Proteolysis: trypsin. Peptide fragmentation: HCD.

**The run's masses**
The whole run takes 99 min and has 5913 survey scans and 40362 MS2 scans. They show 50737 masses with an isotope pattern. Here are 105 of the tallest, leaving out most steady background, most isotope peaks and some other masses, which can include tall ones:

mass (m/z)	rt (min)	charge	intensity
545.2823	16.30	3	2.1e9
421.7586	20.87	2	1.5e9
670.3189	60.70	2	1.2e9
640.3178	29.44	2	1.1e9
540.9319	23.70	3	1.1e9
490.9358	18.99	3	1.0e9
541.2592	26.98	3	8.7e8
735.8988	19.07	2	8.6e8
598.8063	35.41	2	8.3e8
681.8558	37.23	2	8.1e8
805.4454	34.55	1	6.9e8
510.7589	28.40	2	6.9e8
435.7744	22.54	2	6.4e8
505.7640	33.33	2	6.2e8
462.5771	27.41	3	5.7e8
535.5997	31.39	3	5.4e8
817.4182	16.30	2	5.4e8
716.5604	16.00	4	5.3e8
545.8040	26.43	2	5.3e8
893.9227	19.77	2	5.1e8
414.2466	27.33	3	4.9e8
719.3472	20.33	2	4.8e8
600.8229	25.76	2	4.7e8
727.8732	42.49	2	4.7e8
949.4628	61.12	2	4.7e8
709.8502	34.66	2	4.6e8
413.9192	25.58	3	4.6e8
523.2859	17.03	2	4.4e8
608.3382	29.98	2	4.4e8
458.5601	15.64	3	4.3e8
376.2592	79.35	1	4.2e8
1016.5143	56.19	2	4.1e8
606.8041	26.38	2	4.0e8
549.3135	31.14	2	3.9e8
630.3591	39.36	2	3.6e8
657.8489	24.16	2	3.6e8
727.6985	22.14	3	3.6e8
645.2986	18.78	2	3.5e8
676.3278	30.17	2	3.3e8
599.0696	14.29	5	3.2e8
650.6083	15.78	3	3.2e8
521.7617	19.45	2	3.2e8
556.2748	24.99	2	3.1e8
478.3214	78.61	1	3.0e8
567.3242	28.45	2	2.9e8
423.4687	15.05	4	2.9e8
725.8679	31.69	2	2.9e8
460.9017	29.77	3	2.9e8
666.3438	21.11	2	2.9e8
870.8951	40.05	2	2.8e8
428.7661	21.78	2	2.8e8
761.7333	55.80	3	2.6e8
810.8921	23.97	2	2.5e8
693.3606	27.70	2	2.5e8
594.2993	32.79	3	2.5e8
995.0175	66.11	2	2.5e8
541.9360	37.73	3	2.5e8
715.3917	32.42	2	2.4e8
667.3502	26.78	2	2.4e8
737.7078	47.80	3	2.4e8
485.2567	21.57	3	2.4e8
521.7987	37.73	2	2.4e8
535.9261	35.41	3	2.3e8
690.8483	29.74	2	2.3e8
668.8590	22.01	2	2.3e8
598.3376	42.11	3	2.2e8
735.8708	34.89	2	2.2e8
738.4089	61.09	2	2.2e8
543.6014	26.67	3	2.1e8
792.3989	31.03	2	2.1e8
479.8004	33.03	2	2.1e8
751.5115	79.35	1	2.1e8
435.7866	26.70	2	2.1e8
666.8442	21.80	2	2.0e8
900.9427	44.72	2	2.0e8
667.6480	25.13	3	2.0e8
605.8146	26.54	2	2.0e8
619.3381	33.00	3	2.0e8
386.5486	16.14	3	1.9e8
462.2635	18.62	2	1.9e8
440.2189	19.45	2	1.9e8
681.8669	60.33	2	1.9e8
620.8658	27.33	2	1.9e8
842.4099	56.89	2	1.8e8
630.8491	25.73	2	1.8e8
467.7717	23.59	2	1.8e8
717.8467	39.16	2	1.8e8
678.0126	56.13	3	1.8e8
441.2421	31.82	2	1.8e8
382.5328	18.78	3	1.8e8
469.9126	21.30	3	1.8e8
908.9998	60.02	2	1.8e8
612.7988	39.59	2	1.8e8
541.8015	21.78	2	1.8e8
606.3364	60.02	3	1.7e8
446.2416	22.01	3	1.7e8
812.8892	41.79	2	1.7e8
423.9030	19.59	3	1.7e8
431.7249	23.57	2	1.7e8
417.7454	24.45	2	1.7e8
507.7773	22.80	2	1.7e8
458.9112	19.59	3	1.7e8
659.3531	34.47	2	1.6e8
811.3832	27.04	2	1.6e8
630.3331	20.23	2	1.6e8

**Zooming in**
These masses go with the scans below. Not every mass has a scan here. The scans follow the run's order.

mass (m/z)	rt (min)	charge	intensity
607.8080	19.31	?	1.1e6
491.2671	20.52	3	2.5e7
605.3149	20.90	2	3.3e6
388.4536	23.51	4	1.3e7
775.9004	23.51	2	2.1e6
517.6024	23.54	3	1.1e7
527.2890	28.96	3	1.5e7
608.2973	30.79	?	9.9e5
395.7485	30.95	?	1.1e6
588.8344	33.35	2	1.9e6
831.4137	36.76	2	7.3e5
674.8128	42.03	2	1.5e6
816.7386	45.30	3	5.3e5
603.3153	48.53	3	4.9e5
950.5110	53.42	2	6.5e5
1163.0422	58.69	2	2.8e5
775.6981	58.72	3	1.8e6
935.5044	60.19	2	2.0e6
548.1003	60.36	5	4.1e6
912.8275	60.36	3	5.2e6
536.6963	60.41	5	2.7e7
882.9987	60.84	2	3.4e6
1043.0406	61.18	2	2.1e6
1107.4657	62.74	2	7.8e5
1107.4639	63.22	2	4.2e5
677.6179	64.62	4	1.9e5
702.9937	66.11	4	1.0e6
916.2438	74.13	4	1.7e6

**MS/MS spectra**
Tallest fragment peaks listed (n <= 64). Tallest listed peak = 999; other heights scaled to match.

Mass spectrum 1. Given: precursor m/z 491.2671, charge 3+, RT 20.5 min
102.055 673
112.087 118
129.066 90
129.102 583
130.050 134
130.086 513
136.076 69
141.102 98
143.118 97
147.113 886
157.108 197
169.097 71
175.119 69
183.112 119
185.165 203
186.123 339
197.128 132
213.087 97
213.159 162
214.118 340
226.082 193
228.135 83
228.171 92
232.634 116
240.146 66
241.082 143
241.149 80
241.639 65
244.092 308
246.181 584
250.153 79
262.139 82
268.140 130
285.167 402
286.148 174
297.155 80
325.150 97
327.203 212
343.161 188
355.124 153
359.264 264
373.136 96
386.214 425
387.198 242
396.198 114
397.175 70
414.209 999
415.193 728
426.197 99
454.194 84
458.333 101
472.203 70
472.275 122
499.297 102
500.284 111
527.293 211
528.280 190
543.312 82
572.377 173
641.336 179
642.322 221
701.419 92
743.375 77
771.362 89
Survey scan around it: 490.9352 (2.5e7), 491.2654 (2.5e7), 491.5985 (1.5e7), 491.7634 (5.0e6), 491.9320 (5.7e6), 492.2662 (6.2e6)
Top hit: RQEINEENVIVK at M+1 (probable, 90%)
Peak labels: 102.055 is E immonium, 112.087 is R-NH3 immonium, 129.102 is y(1)-H2O, 130.086 is y(1)-NH3, 147.113 is y(1), 228.171 is y(2)-H2O, 246.181 is y(2), 268.140 is b(2)-NH3, 285.167 is b(2), 325.150 is int ENV-H2O, 327.203 is int NVI, 343.161 is int ENV, 355.124 is int NEE-H2O, 359.264 is y(3), 373.136 is int NEE, 386.214 is a(3), 396.198 is b(3)-H2O, 414.209 is b(3), 458.333 is y(4), 472.203 is int EENV, 499.297 is a(4), 527.293 is b(4), 572.377 is y(5), 641.336 is b(5), 701.419 is y(6)

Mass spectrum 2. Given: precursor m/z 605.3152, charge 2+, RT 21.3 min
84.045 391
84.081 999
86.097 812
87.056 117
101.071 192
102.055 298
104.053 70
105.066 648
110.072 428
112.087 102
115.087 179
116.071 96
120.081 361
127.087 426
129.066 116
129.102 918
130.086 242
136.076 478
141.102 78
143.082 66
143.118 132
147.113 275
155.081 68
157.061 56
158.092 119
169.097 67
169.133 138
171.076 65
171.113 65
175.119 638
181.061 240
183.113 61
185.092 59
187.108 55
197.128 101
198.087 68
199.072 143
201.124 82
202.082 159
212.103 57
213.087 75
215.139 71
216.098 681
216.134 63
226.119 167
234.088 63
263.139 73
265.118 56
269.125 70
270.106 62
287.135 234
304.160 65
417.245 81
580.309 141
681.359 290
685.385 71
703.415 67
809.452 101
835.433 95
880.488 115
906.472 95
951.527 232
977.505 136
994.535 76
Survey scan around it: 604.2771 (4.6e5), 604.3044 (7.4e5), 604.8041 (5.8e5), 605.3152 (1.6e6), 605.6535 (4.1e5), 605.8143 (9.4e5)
Top hit: unassigned

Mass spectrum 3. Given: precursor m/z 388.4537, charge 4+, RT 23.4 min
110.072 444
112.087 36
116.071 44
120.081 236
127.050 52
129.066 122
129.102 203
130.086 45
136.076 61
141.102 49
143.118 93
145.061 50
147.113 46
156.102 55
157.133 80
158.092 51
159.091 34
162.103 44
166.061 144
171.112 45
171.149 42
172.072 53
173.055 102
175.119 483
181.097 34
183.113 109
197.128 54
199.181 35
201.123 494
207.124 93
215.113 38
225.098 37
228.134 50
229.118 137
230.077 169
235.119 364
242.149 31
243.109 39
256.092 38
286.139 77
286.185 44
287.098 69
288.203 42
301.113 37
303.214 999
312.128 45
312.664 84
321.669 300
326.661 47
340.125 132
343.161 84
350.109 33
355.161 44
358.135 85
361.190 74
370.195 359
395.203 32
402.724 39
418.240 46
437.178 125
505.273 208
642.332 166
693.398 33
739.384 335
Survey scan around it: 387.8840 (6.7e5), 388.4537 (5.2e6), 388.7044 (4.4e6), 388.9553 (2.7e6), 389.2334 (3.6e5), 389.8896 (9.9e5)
Top hit: GALDGGLDIPHSDKR (confident, 99%)
Peak labels: 110.072 is H immonium, 112.087 is R-NH3 immonium, 129.066 is b(2), 143.118 is int GL-CO, 145.061 is int DG-CO, 158.092 is y(1)-NH3, 171.112 is int GL, 173.055 is int DG, 175.119 is y(1), 201.123 is int LD-CO, 207.124 is int PH-CO, 225.098 is int HS, 228.134 is int GGL, 229.118 is int LD, 230.077 is int DGG, 235.119 is int PH, 242.149 is b(3), 286.139 is int LDG, 286.185 is y(2)-NH3, 303.214 is y(2), 312.664 is y(5)-H2O²⁺, 321.669 is y(5)²⁺, 340.125 is int HSD, 343.161 is int LDGG, 361.190 is y(6)-H2O²⁺, 370.195 is y(6)²⁺, 418.240 is y(3), 437.178 is int PHSD, 505.273 is y(4), 642.332 is y(5), 739.384 is y(6)

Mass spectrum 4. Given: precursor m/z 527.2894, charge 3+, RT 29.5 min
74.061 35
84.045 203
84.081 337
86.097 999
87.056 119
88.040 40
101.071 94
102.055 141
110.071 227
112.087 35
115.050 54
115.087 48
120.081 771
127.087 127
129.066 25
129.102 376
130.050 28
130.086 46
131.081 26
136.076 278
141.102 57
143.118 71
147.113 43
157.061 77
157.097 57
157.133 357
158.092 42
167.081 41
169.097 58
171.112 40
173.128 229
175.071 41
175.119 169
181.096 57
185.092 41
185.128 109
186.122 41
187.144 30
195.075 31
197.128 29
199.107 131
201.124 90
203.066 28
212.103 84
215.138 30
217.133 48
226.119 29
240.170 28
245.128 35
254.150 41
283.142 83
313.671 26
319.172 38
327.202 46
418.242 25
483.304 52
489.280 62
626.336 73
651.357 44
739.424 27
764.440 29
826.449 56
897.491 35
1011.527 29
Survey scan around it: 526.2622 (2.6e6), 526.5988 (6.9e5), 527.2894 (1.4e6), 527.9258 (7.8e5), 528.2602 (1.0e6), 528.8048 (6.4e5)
Top hit: AISLSPNASLHAVGSR (confident, 99%)
Peak labels: 86.097 is L/I immonium, 87.056 is N immonium, 110.071 is H immonium, 112.087 is R-NH3 immonium, 157.133 is a(2), 158.092 is y(1)-NH3, 175.119 is y(1), 185.128 is b(2), 245.128 is y(2)-NH3, 254.150 is b(3)-H2O, 283.142 is int PNA, 313.671 is y(6)²⁺, 319.172 is y(3), 418.242 is y(4), 489.280 is y(5), 626.336 is y(6), 651.357 is b(14)-NH3²⁺, 739.424 is y(7), 826.449 is y(8), 897.491 is y(9), 1011.527 is y(10)

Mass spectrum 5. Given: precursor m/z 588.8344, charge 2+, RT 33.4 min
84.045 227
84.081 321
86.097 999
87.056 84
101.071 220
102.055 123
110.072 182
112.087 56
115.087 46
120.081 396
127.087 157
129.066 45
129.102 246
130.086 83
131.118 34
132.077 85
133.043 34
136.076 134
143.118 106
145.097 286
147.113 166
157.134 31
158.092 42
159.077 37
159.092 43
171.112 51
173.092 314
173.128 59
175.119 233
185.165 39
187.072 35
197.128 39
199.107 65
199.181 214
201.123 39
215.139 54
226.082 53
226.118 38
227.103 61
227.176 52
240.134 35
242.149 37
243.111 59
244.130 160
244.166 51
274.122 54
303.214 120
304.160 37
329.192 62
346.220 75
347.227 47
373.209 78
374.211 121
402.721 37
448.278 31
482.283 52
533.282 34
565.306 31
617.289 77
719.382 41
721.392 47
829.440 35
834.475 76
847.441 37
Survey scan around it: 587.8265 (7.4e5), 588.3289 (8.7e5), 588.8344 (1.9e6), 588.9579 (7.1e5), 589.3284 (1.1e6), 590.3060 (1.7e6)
Top hit: TAAVLC(+57.02)LTTVK (confident, 99%)
Peak labels: 84.081 is K-NH3 immonium, 86.097 is L/I immonium, 129.102 is y(1)-H2O, 130.086 is y(1)-NH3, 133.043 is C(cam) immonium, 145.097 is a(2), 147.113 is y(1), 173.092 is b(2), 226.118 is b(3)-H2O, 242.149 is int AAV, 244.130 is b(3), 347.227 is y(3), 448.278 is y(4), 721.392 is y(6), 834.475 is y(7)

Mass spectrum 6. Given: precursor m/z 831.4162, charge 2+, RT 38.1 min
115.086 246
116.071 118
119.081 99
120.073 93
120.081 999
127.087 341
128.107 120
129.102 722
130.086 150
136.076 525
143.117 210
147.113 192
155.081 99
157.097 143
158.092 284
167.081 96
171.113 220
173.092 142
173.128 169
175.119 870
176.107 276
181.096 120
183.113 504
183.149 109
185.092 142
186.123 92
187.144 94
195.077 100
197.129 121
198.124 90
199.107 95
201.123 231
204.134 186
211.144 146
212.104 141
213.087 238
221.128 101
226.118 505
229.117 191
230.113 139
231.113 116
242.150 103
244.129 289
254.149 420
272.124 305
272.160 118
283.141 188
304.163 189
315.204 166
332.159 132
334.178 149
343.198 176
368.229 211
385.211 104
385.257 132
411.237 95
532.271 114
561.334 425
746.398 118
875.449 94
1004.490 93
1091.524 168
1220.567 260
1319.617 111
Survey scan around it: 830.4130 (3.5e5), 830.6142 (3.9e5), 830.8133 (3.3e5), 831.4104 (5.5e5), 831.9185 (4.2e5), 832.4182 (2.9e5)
Top hit: VTAAVESEELTVEER (confident, 99%)
Peak labels: 158.092 is y(1)-NH3, 173.128 is a(2), 175.119 is y(1), 183.113 is b(2)-H2O, 201.123 is b(2), 226.118 is int TAA-H2O, 242.150 is int AAV, 244.129 is int TAA, 254.149 is b(3)-H2O, 272.160 is b(3), 304.163 is y(2), 315.204 is a(4), 343.198 is b(4), 532.271 is y(4), 746.398 is y(6), 875.449 is y(7), 1004.490 is y(8), 1091.524 is y(9), 1220.567 is y(10), 1319.617 is y(11)

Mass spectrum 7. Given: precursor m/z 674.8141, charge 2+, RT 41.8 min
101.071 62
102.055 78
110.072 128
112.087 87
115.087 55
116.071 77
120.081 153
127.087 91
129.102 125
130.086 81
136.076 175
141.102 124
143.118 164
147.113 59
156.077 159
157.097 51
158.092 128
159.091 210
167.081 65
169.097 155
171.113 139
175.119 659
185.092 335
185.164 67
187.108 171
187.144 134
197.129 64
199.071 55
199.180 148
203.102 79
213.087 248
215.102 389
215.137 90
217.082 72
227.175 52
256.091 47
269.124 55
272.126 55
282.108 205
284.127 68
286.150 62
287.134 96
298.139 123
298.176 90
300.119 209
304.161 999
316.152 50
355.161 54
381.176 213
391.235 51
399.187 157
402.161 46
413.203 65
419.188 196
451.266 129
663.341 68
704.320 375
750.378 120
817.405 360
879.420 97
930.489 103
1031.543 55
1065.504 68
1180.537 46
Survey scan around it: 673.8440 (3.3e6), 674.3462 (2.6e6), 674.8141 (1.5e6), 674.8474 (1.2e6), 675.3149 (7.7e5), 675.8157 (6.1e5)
Top hit: APDWESPDYLR (confident, 99%)
Peak labels: 102.055 is E immonium, 112.087 is R-NH3 immonium, 136.076 is Y immonium, 141.102 is a(2), 158.092 is y(1)-NH3, 159.091 is W immonium, 169.097 is b(2), 175.119 is y(1), 282.108 is int SPD-H2O, 284.127 is b(3), 300.119 is int SPD, 451.266 is y(3), 663.341 is y(5), 750.378 is y(6), 879.420 is y(7), 1065.504 is y(8), 1180.537 is y(9)
Another precursor seems to contribute: VDTTILGLDDER [z=2] - 215.102 is b(2), 304.161 is y(2), 316.152 is b(3), 419.188 is y(3), 704.320 is y(6), 817.405 is y(7), 930.489 is y(8), 1031.543 is y(9)

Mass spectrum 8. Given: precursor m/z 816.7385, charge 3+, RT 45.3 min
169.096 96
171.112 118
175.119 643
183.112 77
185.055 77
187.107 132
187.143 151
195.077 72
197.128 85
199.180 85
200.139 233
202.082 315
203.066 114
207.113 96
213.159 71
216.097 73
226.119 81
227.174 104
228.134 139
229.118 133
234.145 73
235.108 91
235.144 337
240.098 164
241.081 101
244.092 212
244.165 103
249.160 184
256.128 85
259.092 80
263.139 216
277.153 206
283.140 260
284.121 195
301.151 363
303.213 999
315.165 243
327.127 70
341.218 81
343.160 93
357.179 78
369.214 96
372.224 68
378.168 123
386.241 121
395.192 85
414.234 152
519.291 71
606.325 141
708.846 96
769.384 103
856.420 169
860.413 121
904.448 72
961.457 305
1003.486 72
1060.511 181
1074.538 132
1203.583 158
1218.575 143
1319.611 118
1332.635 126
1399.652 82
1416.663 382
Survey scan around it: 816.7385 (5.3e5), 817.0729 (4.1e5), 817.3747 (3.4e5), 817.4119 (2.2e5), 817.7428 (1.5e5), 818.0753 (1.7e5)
Top hit: VSNLLYVDQPTGTGFSYSTDKR (confident, 99%)
Peak labels: 169.096 is b(2)-H2O, 175.119 is y(1), 187.107 is b(2), 199.180 is int LL-CO, 200.139 is int NL-CO, 202.082 is int SN, 207.113 is int FS-CO, 216.097 is int GTG, 226.119 is int QP, 227.174 is int LL, 228.134 is int NL, 235.108 is int FS, 235.144 is int YV-CO, 244.092 is int DQ, 249.160 is int LY-CO, 256.128 is int PTG, 263.139 is int YV, 277.153 is int LY, 283.140 is b(3)-H2O, 284.121 is b(3)-NH3, 301.151 is b(3), 303.213 is y(2), 315.165 is int SNL, 341.218 is int NLL, 343.160 is int VDQ, 357.179 is int PTGT, 378.168 is int YVD, 386.241 is a(4), 414.234 is b(4), 519.291 is y(4), 606.325 is y(5), 708.846 is y(13)²⁺, 769.384 is y(6), 856.420 is y(7), 961.457 is y(17)²⁺, 1003.486 is y(8), 1060.511 is y(9), 1074.538 is y(19)²⁺, 1218.575 is y(11), 1319.611 is y(12), 1399.652 is y(13)-NH3, 1416.663 is y(13)

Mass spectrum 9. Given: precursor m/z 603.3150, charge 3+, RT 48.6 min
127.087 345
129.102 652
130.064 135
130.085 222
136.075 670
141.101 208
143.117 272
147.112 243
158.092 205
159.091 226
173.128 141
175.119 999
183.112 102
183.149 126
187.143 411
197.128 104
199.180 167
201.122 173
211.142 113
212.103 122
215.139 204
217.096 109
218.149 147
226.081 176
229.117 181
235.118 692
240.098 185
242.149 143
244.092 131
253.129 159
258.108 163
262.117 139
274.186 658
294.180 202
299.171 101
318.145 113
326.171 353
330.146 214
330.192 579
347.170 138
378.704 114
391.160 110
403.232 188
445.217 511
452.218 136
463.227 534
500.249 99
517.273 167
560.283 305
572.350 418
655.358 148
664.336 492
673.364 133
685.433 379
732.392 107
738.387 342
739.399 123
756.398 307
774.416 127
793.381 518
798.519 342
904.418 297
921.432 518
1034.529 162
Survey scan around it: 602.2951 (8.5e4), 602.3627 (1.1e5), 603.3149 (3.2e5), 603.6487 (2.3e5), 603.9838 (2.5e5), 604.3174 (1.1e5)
Top hit: HPLDPLTIQEFNEVR (confident, 99%)
Peak labels: 158.092 is y(1)-NH3, 175.119 is y(1), 183.149 is int PL-CO, 187.143 is int LT-CO, 197.128 is int LT-H2O, 201.122 is int LD-CO, 211.142 is int PL, 215.139 is int LT, 226.081 is int NE-H2O, 229.117 is int LD, 235.118 is b(2), 240.098 is int QE-H2O, 242.149 is int IQ, 244.092 is int NE, 258.108 is int QE, 262.117 is int FN, 274.186 is y(2), 326.171 is int PLD, 330.192 is b(3)-H2O, 378.704 is b(7)-H2O²⁺, 391.160 is int EFN, 403.232 is y(3), 445.217 is b(4)-H2O, 452.218 is y(7)-H2O²⁺, 463.227 is b(4), 500.249 is y(4)-NH3, 517.273 is y(4), 560.283 is b(5), 655.358 is b(6)-H2O, 664.336 is y(5), 673.364 is b(6), 756.398 is b(7)-H2O, 774.416 is b(7), 793.381 is y(6), 904.418 is y(7)-NH3, 921.432 is y(7), 1034.529 is y(8)

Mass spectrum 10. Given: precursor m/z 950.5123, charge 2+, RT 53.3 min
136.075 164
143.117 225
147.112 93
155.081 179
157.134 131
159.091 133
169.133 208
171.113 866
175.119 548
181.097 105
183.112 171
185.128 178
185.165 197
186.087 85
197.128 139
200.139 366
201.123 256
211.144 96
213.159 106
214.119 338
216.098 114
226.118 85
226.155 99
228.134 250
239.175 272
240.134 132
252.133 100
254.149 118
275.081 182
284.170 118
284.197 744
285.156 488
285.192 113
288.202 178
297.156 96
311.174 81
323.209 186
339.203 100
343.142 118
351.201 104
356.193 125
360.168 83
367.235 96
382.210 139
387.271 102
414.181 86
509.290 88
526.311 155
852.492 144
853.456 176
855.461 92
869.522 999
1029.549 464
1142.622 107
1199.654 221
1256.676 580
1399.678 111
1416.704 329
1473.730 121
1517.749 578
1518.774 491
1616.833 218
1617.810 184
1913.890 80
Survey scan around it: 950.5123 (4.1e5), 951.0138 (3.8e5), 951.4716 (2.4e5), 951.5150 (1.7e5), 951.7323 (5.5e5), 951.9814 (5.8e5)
Top hit: VAIVTC(+57.02)GGLC(+57.02)PGLNTVIR (confident, 99%)
Peak labels: 143.117 is a(2), 155.081 is int PG, 157.134 is int AI-CO, 171.113 is b(2), 175.119 is y(1), 183.112 is int VT-H2O, 185.128 is int AI, 185.165 is int IV-CO, 200.139 is int LN-CO, 201.123 is int VT, 213.159 is int IV, 216.098 is int NT, 228.134 is int LN, 275.081 is int C(+57.02)GG, 284.197 is b(3), 285.156 is int GLN, 288.202 is y(2), 382.210 is int PGLN, 387.271 is y(3), 852.492 is y(8)-NH3, 853.456 is b(9)-H2O, 869.522 is y(8), 1029.549 is y(9), 1199.654 is y(11), 1256.676 is y(12), 1399.678 is y(13)-NH3, 1416.704 is y(13), 1517.749 is y(14), 1616.833 is y(15)

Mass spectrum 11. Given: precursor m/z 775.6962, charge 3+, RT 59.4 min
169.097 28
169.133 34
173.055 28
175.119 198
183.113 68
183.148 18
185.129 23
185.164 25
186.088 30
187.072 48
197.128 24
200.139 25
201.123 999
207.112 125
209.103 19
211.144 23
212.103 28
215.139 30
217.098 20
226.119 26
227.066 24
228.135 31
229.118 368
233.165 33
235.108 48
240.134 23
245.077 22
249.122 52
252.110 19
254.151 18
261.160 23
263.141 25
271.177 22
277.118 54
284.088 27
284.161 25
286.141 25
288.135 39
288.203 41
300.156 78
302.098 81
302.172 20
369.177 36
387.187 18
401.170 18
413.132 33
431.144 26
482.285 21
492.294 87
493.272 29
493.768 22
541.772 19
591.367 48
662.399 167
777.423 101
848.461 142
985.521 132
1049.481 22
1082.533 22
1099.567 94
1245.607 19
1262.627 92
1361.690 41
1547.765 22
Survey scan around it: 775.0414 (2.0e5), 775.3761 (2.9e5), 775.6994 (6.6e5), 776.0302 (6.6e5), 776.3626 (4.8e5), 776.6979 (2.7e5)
Top hit: DIASFEDGEVYNHADAVGFIR (confident, 99%)
Peak labels: 173.055 is int DG, 175.119 is y(1), 185.129 is int IA, 187.072 is int GE, 201.123 is a(2), 207.112 is int SF-CO, 209.103 is int HA, 217.098 is int SF-H2O, 227.066 is int ED-H2O, 228.135 is int AVG, 229.118 is b(2), 233.165 is int FI-CO, 235.108 is int SF, 245.077 is int ED, 249.122 is int FE-CO, 252.110 is int NH, 261.160 is int FI, 263.141 is int VY, 271.177 is y(2)-NH3, 277.118 is int FE, 284.088 is int EDG-H2O, 286.141 is int GEV, 288.203 is y(2), 300.156 is b(3), 302.098 is int EDG, 369.177 is b(4)-H2O, 387.187 is b(4), 431.144 is int EDGE, 492.294 is y(4), 541.772 is y(10)-NH3²⁺, 591.367 is y(5), 662.399 is y(6), 777.423 is y(7), 848.461 is y(8), 985.521 is y(9), 1082.533 is y(10)-NH3, 1099.567 is y(10), 1245.607 is y(11)-NH3, 1262.627 is y(11), 1361.690 is y(12), 1547.765 is y(14)

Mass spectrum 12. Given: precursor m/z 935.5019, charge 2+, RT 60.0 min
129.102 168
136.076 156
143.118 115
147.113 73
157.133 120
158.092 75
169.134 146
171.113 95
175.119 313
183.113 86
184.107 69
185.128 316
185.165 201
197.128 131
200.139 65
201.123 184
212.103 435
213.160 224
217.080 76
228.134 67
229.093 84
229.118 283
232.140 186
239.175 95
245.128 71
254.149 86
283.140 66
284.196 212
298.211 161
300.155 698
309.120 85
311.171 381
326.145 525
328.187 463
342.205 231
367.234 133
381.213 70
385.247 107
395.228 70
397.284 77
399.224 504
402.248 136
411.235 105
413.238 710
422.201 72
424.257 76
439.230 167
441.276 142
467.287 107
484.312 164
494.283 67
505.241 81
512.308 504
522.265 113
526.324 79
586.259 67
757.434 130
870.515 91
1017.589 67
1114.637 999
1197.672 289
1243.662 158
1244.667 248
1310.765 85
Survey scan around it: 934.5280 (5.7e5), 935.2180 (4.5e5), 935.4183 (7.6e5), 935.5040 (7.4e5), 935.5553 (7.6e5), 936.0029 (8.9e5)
Top hit: GIPNNLM(+15.99)PFIQQVAVGR (confident, 99%)
Peak labels: 143.118 is a(2), 158.092 is y(1)-NH3, 171.113 is b(2), 175.119 is y(1), 232.140 is y(2), 402.248 is y(4), 757.434 is y(7), 870.515 is y(8), 1017.589 is y(9), 1114.637 is y(10), 1197.672 is y(11)-CH4SO, 1310.765 is y(12)-CH4SO

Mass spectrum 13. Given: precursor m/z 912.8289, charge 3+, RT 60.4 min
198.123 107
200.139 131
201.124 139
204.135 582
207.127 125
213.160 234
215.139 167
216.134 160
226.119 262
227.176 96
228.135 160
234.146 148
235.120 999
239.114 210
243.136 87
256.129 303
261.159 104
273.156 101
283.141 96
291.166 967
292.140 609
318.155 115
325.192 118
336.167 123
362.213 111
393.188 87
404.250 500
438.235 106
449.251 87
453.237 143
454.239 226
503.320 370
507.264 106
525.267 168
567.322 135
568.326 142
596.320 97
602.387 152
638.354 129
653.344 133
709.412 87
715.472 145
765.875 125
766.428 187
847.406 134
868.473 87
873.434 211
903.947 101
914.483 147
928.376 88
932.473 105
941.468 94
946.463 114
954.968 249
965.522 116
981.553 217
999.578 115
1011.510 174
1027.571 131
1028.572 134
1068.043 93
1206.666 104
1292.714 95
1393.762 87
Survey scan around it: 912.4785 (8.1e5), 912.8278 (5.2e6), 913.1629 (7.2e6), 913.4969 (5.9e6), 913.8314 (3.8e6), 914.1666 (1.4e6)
Top hit: SKPH(+57.02)TIFLPQHTDADYILVVLSGK (possible, 60%) / SK(+57.02)PHTIFLPQHTDADYILVVLSGK (unlikely, 10%)
The site of the modification is ambiguous.
Peak labels (first sequence): 198.123 is b(2)-H2O, 204.135 is y(2), 216.134 is b(2), 273.156 is y(3)-H2O, 291.166 is y(3), 393.188 is int PH(+57.02)T, 404.250 is y(4), 503.320 is y(5), 507.264 is b(4), 602.387 is y(6), 653.344 is int PH(+57.02)TIF, 715.472 is y(7), 766.428 is int PH(+57.02)TIFL, 868.473 is b(7), 873.434 is b(15)²⁺, 946.463 is b(16)-NH3²⁺, 954.968 is b(16)²⁺, 981.553 is b(8), 1011.510 is b(17)²⁺, 1068.043 is b(18)²⁺, 1206.666 is b(10), 1292.714 is y(12), 1393.762 is y(13)

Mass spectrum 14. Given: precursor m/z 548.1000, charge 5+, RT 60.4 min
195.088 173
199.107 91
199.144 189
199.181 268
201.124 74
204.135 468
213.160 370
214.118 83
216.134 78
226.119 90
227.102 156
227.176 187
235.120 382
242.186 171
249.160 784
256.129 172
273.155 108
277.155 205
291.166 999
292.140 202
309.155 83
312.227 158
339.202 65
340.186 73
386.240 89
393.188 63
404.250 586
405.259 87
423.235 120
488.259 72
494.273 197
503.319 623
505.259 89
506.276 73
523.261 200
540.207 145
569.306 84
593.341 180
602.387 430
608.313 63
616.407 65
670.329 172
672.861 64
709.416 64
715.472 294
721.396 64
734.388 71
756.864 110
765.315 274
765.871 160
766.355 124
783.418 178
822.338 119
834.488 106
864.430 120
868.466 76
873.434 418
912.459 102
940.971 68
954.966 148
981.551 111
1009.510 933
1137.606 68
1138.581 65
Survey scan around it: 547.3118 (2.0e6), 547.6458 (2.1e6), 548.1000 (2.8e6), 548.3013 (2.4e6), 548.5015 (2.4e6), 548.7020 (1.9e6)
Top hit: SKPH(+57.02)TIFLPQHTDADYILVVLSGK (possible, 45%) / SK(+57.02)PHTIFLPQHTDADYILVVLSGK (unlikely, 25%)
The site of the modification is ambiguous.
Peak labels (first sequence): 199.107 is b(2)-NH3, 204.135 is y(2), 216.134 is b(2), 273.155 is y(3)-H2O, 291.166 is y(3), 312.227 is int LVV, 339.202 is int LPQ, 386.240 is y(4)-H2O, 393.188 is int PH(+57.02)T, 404.250 is y(4), 503.319 is y(5), 506.276 is int PH(+57.02)TI, 602.387 is y(6), 608.313 is b(5), 715.472 is y(7), 721.396 is b(6), 864.430 is b(15)-H2O²⁺, 868.466 is b(7), 873.434 is b(15)²⁺, 954.966 is b(16)²⁺, 981.551 is b(8)

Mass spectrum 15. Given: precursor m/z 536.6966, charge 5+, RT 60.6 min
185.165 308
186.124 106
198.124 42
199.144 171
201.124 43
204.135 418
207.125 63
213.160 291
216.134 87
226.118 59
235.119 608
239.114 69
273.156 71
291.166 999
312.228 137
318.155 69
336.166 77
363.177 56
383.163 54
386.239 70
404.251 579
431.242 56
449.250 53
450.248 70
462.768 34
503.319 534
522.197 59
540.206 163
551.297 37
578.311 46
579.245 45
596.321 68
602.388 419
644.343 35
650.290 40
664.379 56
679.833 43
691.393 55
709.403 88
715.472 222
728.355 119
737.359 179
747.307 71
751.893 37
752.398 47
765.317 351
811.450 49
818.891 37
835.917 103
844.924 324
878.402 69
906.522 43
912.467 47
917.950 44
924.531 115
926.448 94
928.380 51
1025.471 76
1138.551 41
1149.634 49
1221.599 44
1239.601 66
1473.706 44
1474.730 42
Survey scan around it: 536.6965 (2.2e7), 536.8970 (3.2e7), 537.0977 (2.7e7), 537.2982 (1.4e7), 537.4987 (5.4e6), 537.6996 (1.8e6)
Top hit: SKPHTIFLPQHTDADYILVVLSGK (confident, 99%)
Peak labels: 185.165 is int LV-CO, 186.124 is y(2)-H2O, 198.124 is b(2)-H2O, 199.144 is int VV, 201.124 is int LS, 204.135 is y(2), 207.125 is int PH-CO, 213.160 is int LV, 216.134 is b(2), 226.118 is int PQ, 235.119 is int PH, 239.114 is int HT, 273.156 is y(3)-H2O, 291.166 is y(3), 312.228 is int LVV, 318.155 is int PHT-H2O, 336.166 is int PHT, 363.177 is int PQH, 386.239 is y(4)-H2O, 404.251 is y(4), 449.250 is int PHTI, 450.248 is b(4), 462.768 is b(8)²⁺, 503.319 is y(5), 551.297 is b(5), 596.321 is int PHTIF, 602.388 is y(6), 650.290 is int PQHTDA, 664.379 is b(6), 709.403 is int PHTIFL, 715.472 is y(7), 751.893 is b(13)²⁺, 752.398 is b(13)²⁺ iso1, 811.450 is b(7), 835.917 is b(15)-H2O²⁺, 844.924 is b(15)²⁺, 906.522 is b(8)-H2O, 917.950 is b(16)-NH3²⁺, 924.531 is b(8), 926.448 is b(16)²⁺, 1149.634 is b(10)

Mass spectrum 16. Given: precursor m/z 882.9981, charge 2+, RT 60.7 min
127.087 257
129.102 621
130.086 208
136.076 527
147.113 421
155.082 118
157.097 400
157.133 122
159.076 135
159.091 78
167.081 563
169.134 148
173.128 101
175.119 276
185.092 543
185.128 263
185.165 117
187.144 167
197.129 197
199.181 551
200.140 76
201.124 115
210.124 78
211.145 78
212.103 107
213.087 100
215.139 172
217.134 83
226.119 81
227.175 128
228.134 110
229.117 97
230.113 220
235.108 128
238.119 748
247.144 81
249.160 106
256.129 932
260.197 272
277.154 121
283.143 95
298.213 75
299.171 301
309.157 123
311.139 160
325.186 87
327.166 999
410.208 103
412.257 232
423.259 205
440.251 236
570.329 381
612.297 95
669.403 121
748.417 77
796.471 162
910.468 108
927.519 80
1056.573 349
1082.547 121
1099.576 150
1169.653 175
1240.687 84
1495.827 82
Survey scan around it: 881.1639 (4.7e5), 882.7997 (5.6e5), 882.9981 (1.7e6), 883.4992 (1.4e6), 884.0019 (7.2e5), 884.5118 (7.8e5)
Top hit: no confident match

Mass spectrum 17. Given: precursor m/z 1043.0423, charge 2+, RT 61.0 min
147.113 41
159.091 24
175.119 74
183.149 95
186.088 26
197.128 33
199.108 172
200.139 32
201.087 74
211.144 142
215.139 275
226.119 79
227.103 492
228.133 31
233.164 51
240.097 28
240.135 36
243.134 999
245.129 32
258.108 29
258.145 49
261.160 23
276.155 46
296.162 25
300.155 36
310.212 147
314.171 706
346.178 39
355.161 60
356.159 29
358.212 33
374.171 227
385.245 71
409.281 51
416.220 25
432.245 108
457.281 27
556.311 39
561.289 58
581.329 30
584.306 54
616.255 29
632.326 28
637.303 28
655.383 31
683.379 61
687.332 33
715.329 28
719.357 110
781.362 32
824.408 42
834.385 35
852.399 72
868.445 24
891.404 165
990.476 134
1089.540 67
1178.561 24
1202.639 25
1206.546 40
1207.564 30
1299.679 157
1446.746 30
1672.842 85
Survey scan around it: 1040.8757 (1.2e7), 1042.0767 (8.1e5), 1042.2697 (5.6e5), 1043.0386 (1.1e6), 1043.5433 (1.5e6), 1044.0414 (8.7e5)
Top hit: IEAVPEFPLVVGDSAEGVEK (confident, 99%)
Peak labels: 147.113 is y(1), 183.149 is int PL-CO, 197.128 is int VP, 199.108 is int PE-CO, 201.087 is int EA, 211.144 is int PL, 215.139 is a(2), 227.103 is int PE, 240.097 is int AEG-H2O, 243.134 is b(2), 245.129 is int FP, 258.108 is int AEG, 258.145 is y(2)-H2O, 276.155 is y(2), 296.162 is b(3)-H2O, 300.155 is int EAV, 310.212 is int PLV, 314.171 is b(3), 356.159 is int PEF-H2O, 358.212 is int FPL, 374.171 is int PEF, 409.281 is int PLVV, 432.245 is y(4), 457.281 is int FPLV, 561.289 is y(5), 581.329 is int PLVVGD, 584.306 is int PEFPL, 632.326 is y(6), 683.379 is int PEFPLV, 719.357 is y(7), 834.385 is y(8), 891.404 is y(9), 990.476 is y(10), 1089.540 is y(11), 1299.679 is y(13), 1446.746 is y(14), 1672.842 is y(16)

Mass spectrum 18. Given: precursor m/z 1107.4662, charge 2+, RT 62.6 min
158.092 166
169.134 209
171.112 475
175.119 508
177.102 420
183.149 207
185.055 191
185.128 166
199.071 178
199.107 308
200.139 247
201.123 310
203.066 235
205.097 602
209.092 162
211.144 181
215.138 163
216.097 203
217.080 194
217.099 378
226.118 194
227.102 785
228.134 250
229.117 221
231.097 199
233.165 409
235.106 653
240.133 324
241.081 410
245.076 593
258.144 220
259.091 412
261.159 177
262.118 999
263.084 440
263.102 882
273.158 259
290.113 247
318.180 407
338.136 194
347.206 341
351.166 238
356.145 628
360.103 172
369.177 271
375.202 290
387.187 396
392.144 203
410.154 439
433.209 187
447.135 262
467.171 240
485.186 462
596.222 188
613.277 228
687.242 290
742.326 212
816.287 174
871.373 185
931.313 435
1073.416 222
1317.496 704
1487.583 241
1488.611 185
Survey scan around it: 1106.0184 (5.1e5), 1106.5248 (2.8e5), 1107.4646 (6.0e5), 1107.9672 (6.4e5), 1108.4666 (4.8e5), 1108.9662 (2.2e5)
Top hit: KEEPEEESDEDIGFGLFDE (confident, 99%)
Peak labels: 240.133 is b(2)-H2O, 245.076 is y(2)-H2O, 258.144 is b(2), 262.118 is int GFG, 263.084 is y(2), 318.180 is int IGF, 338.136 is int EEP-H2O, 356.145 is int EEP, 360.103 is int DED, 369.177 is b(3)-H2O, 375.202 is int IGFG, 387.187 is b(3), 392.144 is y(3)-H2O, 410.154 is y(3), 433.209 is int DIGF, 447.135 is int SDED, 485.186 is int EEPE, 613.277 is b(5), 687.242 is int PEEESD, 742.326 is b(6), 871.373 is b(7), 1073.416 is b(9), 1317.496 is b(11), 1487.583 is b(13)

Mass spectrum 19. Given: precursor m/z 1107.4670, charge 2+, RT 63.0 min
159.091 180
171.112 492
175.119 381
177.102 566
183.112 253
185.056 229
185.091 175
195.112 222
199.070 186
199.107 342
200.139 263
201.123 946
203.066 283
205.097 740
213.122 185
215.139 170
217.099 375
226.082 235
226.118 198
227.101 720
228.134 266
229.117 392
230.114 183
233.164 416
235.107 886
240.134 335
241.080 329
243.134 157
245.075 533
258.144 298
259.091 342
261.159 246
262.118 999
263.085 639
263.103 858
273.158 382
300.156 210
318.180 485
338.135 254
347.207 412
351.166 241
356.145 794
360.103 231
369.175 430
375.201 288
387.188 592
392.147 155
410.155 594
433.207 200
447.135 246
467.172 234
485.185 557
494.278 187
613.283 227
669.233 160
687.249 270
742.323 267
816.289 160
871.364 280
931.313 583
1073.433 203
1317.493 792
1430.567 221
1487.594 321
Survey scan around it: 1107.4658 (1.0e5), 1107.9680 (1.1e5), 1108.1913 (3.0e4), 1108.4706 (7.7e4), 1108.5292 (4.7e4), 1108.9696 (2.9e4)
Same precursor as scan 18 and at about the same time. The peaks in common include scan 18's b(5), b(6), b(7), b(9), b(11), b(13), y(2) and y(3).
Top hit: KEEPEEESDEDIGFGLFDE (confident, 99%)
Peak labels: 240.134 is b(2)-H2O, 245.075 is y(2)-H2O, 258.144 is b(2), 262.118 is int GFG, 263.085 is y(2), 318.180 is int IGF, 338.135 is int EEP-H2O, 356.145 is int EEP, 360.103 is int DED, 369.175 is b(3)-H2O, 375.201 is int IGFG, 387.188 is b(3), 392.147 is y(3)-H2O, 410.155 is y(3), 433.207 is int DIGF, 447.135 is int SDED, 485.185 is int EEPE, 613.283 is b(5), 687.249 is int PEEESD, 742.323 is b(6), 871.364 is b(7), 1073.433 is b(9), 1317.493 is b(11), 1430.567 is b(12), 1487.594 is b(13)

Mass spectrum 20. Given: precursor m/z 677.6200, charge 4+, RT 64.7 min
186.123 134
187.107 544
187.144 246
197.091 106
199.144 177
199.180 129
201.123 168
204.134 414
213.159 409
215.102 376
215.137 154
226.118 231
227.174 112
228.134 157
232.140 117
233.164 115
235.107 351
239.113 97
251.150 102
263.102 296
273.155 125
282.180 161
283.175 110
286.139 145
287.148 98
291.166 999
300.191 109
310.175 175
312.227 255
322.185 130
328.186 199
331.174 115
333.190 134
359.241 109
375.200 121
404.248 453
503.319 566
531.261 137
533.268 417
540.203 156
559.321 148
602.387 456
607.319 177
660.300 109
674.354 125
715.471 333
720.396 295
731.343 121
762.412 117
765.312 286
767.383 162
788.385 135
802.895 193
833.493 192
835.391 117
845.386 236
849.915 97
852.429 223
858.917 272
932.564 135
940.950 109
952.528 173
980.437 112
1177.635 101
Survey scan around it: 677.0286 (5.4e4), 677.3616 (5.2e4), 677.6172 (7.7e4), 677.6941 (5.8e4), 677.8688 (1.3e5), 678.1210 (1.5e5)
Top hit: (+27.99)-SKPHTIFLPQHTDADYILVVLSGK (unlikely, 35%)
Peak labels: 186.123 is y(2)-H2O, 187.107 is y(2)-NH3, 204.134 is y(2), 226.118 is b(2)-H2O, 273.155 is y(3)-H2O, 282.180 is int VLS-H2O, 291.166 is y(3), 300.191 is int VLS, 312.227 is int LVV, 404.248 is y(4), 503.319 is y(5), 602.387 is y(6), 715.471 is y(7), 849.915 is b(15)-H2O²⁺, 858.917 is b(15)²⁺, 952.528 is b(8), 1177.635 is b(10)

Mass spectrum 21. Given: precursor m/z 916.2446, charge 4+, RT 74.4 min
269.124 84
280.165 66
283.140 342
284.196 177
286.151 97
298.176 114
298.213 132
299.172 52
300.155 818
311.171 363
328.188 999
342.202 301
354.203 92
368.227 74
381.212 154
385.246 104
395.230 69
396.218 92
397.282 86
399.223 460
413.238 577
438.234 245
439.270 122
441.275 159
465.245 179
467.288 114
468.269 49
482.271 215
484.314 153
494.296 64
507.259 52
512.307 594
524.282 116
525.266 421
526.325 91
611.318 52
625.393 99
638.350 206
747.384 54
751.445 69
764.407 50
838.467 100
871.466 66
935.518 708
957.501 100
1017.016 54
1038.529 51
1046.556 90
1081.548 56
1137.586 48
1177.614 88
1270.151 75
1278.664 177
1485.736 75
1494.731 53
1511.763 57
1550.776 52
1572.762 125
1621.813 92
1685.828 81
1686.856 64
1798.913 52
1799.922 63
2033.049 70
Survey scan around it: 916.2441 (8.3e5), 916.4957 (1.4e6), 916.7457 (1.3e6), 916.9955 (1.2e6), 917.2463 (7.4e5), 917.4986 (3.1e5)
Top hit: VLDLAIPVNRPGQLQSFLLSGTQN(+0.98)QPSFLSGFSK at M+2 (unlikely, 20%) / VLDLAIPVN(+0.98)RPGQLQSFLLSGTQNQPSFLSGFSK at M+2 (unlikely, 15%) / VLDLAIPVNRPGQLQSFLLSGTQNQPSFLSGFSK at M+3 (unlikely, 10%) / VLDLAIPVNRPGQLQSFLLSGTQ(+0.98)NQPSFLSGFSK at M+2 (unlikely, 5%)
The 1 Da shift has two readings: isotope or deamidation.
Peak labels (first sequence): 283.140 is int PGQ, 298.213 is int LAI, 299.172 is int GQL, 300.155 is int DLA, 311.171 is int PVN, 328.188 is b(3), 342.202 is int LDL, 381.212 is y(3), 413.238 is int LDLA, 438.234 is y(4), 441.275 is b(4), 484.314 is a(5), 494.296 is b(5)-H2O, 507.259 is y(5)-H2O, 512.307 is b(5), 524.282 is int PGQLQ, 525.266 is y(5), 611.318 is int PGQLQS, 625.393 is b(6), 638.350 is y(6)

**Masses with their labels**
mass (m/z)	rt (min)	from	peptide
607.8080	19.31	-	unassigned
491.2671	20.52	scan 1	RQEINEENVIVK at M+1
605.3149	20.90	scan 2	unassigned
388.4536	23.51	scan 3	GALDGGLDIPHSDKR
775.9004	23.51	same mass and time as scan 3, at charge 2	GALDGGLDIPHSDKR
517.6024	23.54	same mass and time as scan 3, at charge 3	GALDGGLDIPHSDKR
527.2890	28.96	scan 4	AISLSPNASLHAVGSR
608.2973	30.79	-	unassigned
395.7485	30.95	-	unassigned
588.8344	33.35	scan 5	TAAVLC(+57.02)LTTVK
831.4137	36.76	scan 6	VTAAVESEELTVEER
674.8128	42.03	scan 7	APDWESPDYLR
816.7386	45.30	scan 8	VSNLLYVDQPTGTGFSYSTDKR
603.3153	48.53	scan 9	HPLDPLTIQEFNEVR
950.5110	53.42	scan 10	VAIVTC(+57.02)GGLC(+57.02)PGLNTVIR
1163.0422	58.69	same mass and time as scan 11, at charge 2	DIASFEDGEVYNHADAVGFIR
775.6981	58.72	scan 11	DIASFEDGEVYNHADAVGFIR
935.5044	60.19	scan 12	GIPNNLM(+15.99)PFIQQVAVGR
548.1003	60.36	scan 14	SKPH(+57.02)TIFLPQHTDADYILVVLSGK (only a guess)
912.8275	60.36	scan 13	SKPH(+57.02)TIFLPQHTDADYILVVLSGK (uncertain)
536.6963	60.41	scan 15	SKPHTIFLPQHTDADYILVVLSGK
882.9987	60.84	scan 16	unassigned
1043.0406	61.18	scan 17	IEAVPEFPLVVGDSAEGVEK
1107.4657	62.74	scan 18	KEEPEEESDEDIGFGLFDE
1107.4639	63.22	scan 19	KEEPEEESDEDIGFGLFDE
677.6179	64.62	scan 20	(+27.99)-SKPHTIFLPQHTDADYILVVLSGK (only a guess)
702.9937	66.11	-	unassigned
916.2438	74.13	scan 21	VLDLAIPVNRPGQLQSFLLSGTQN(+0.98)QPSFLSGFSK at M+2 (only a guess)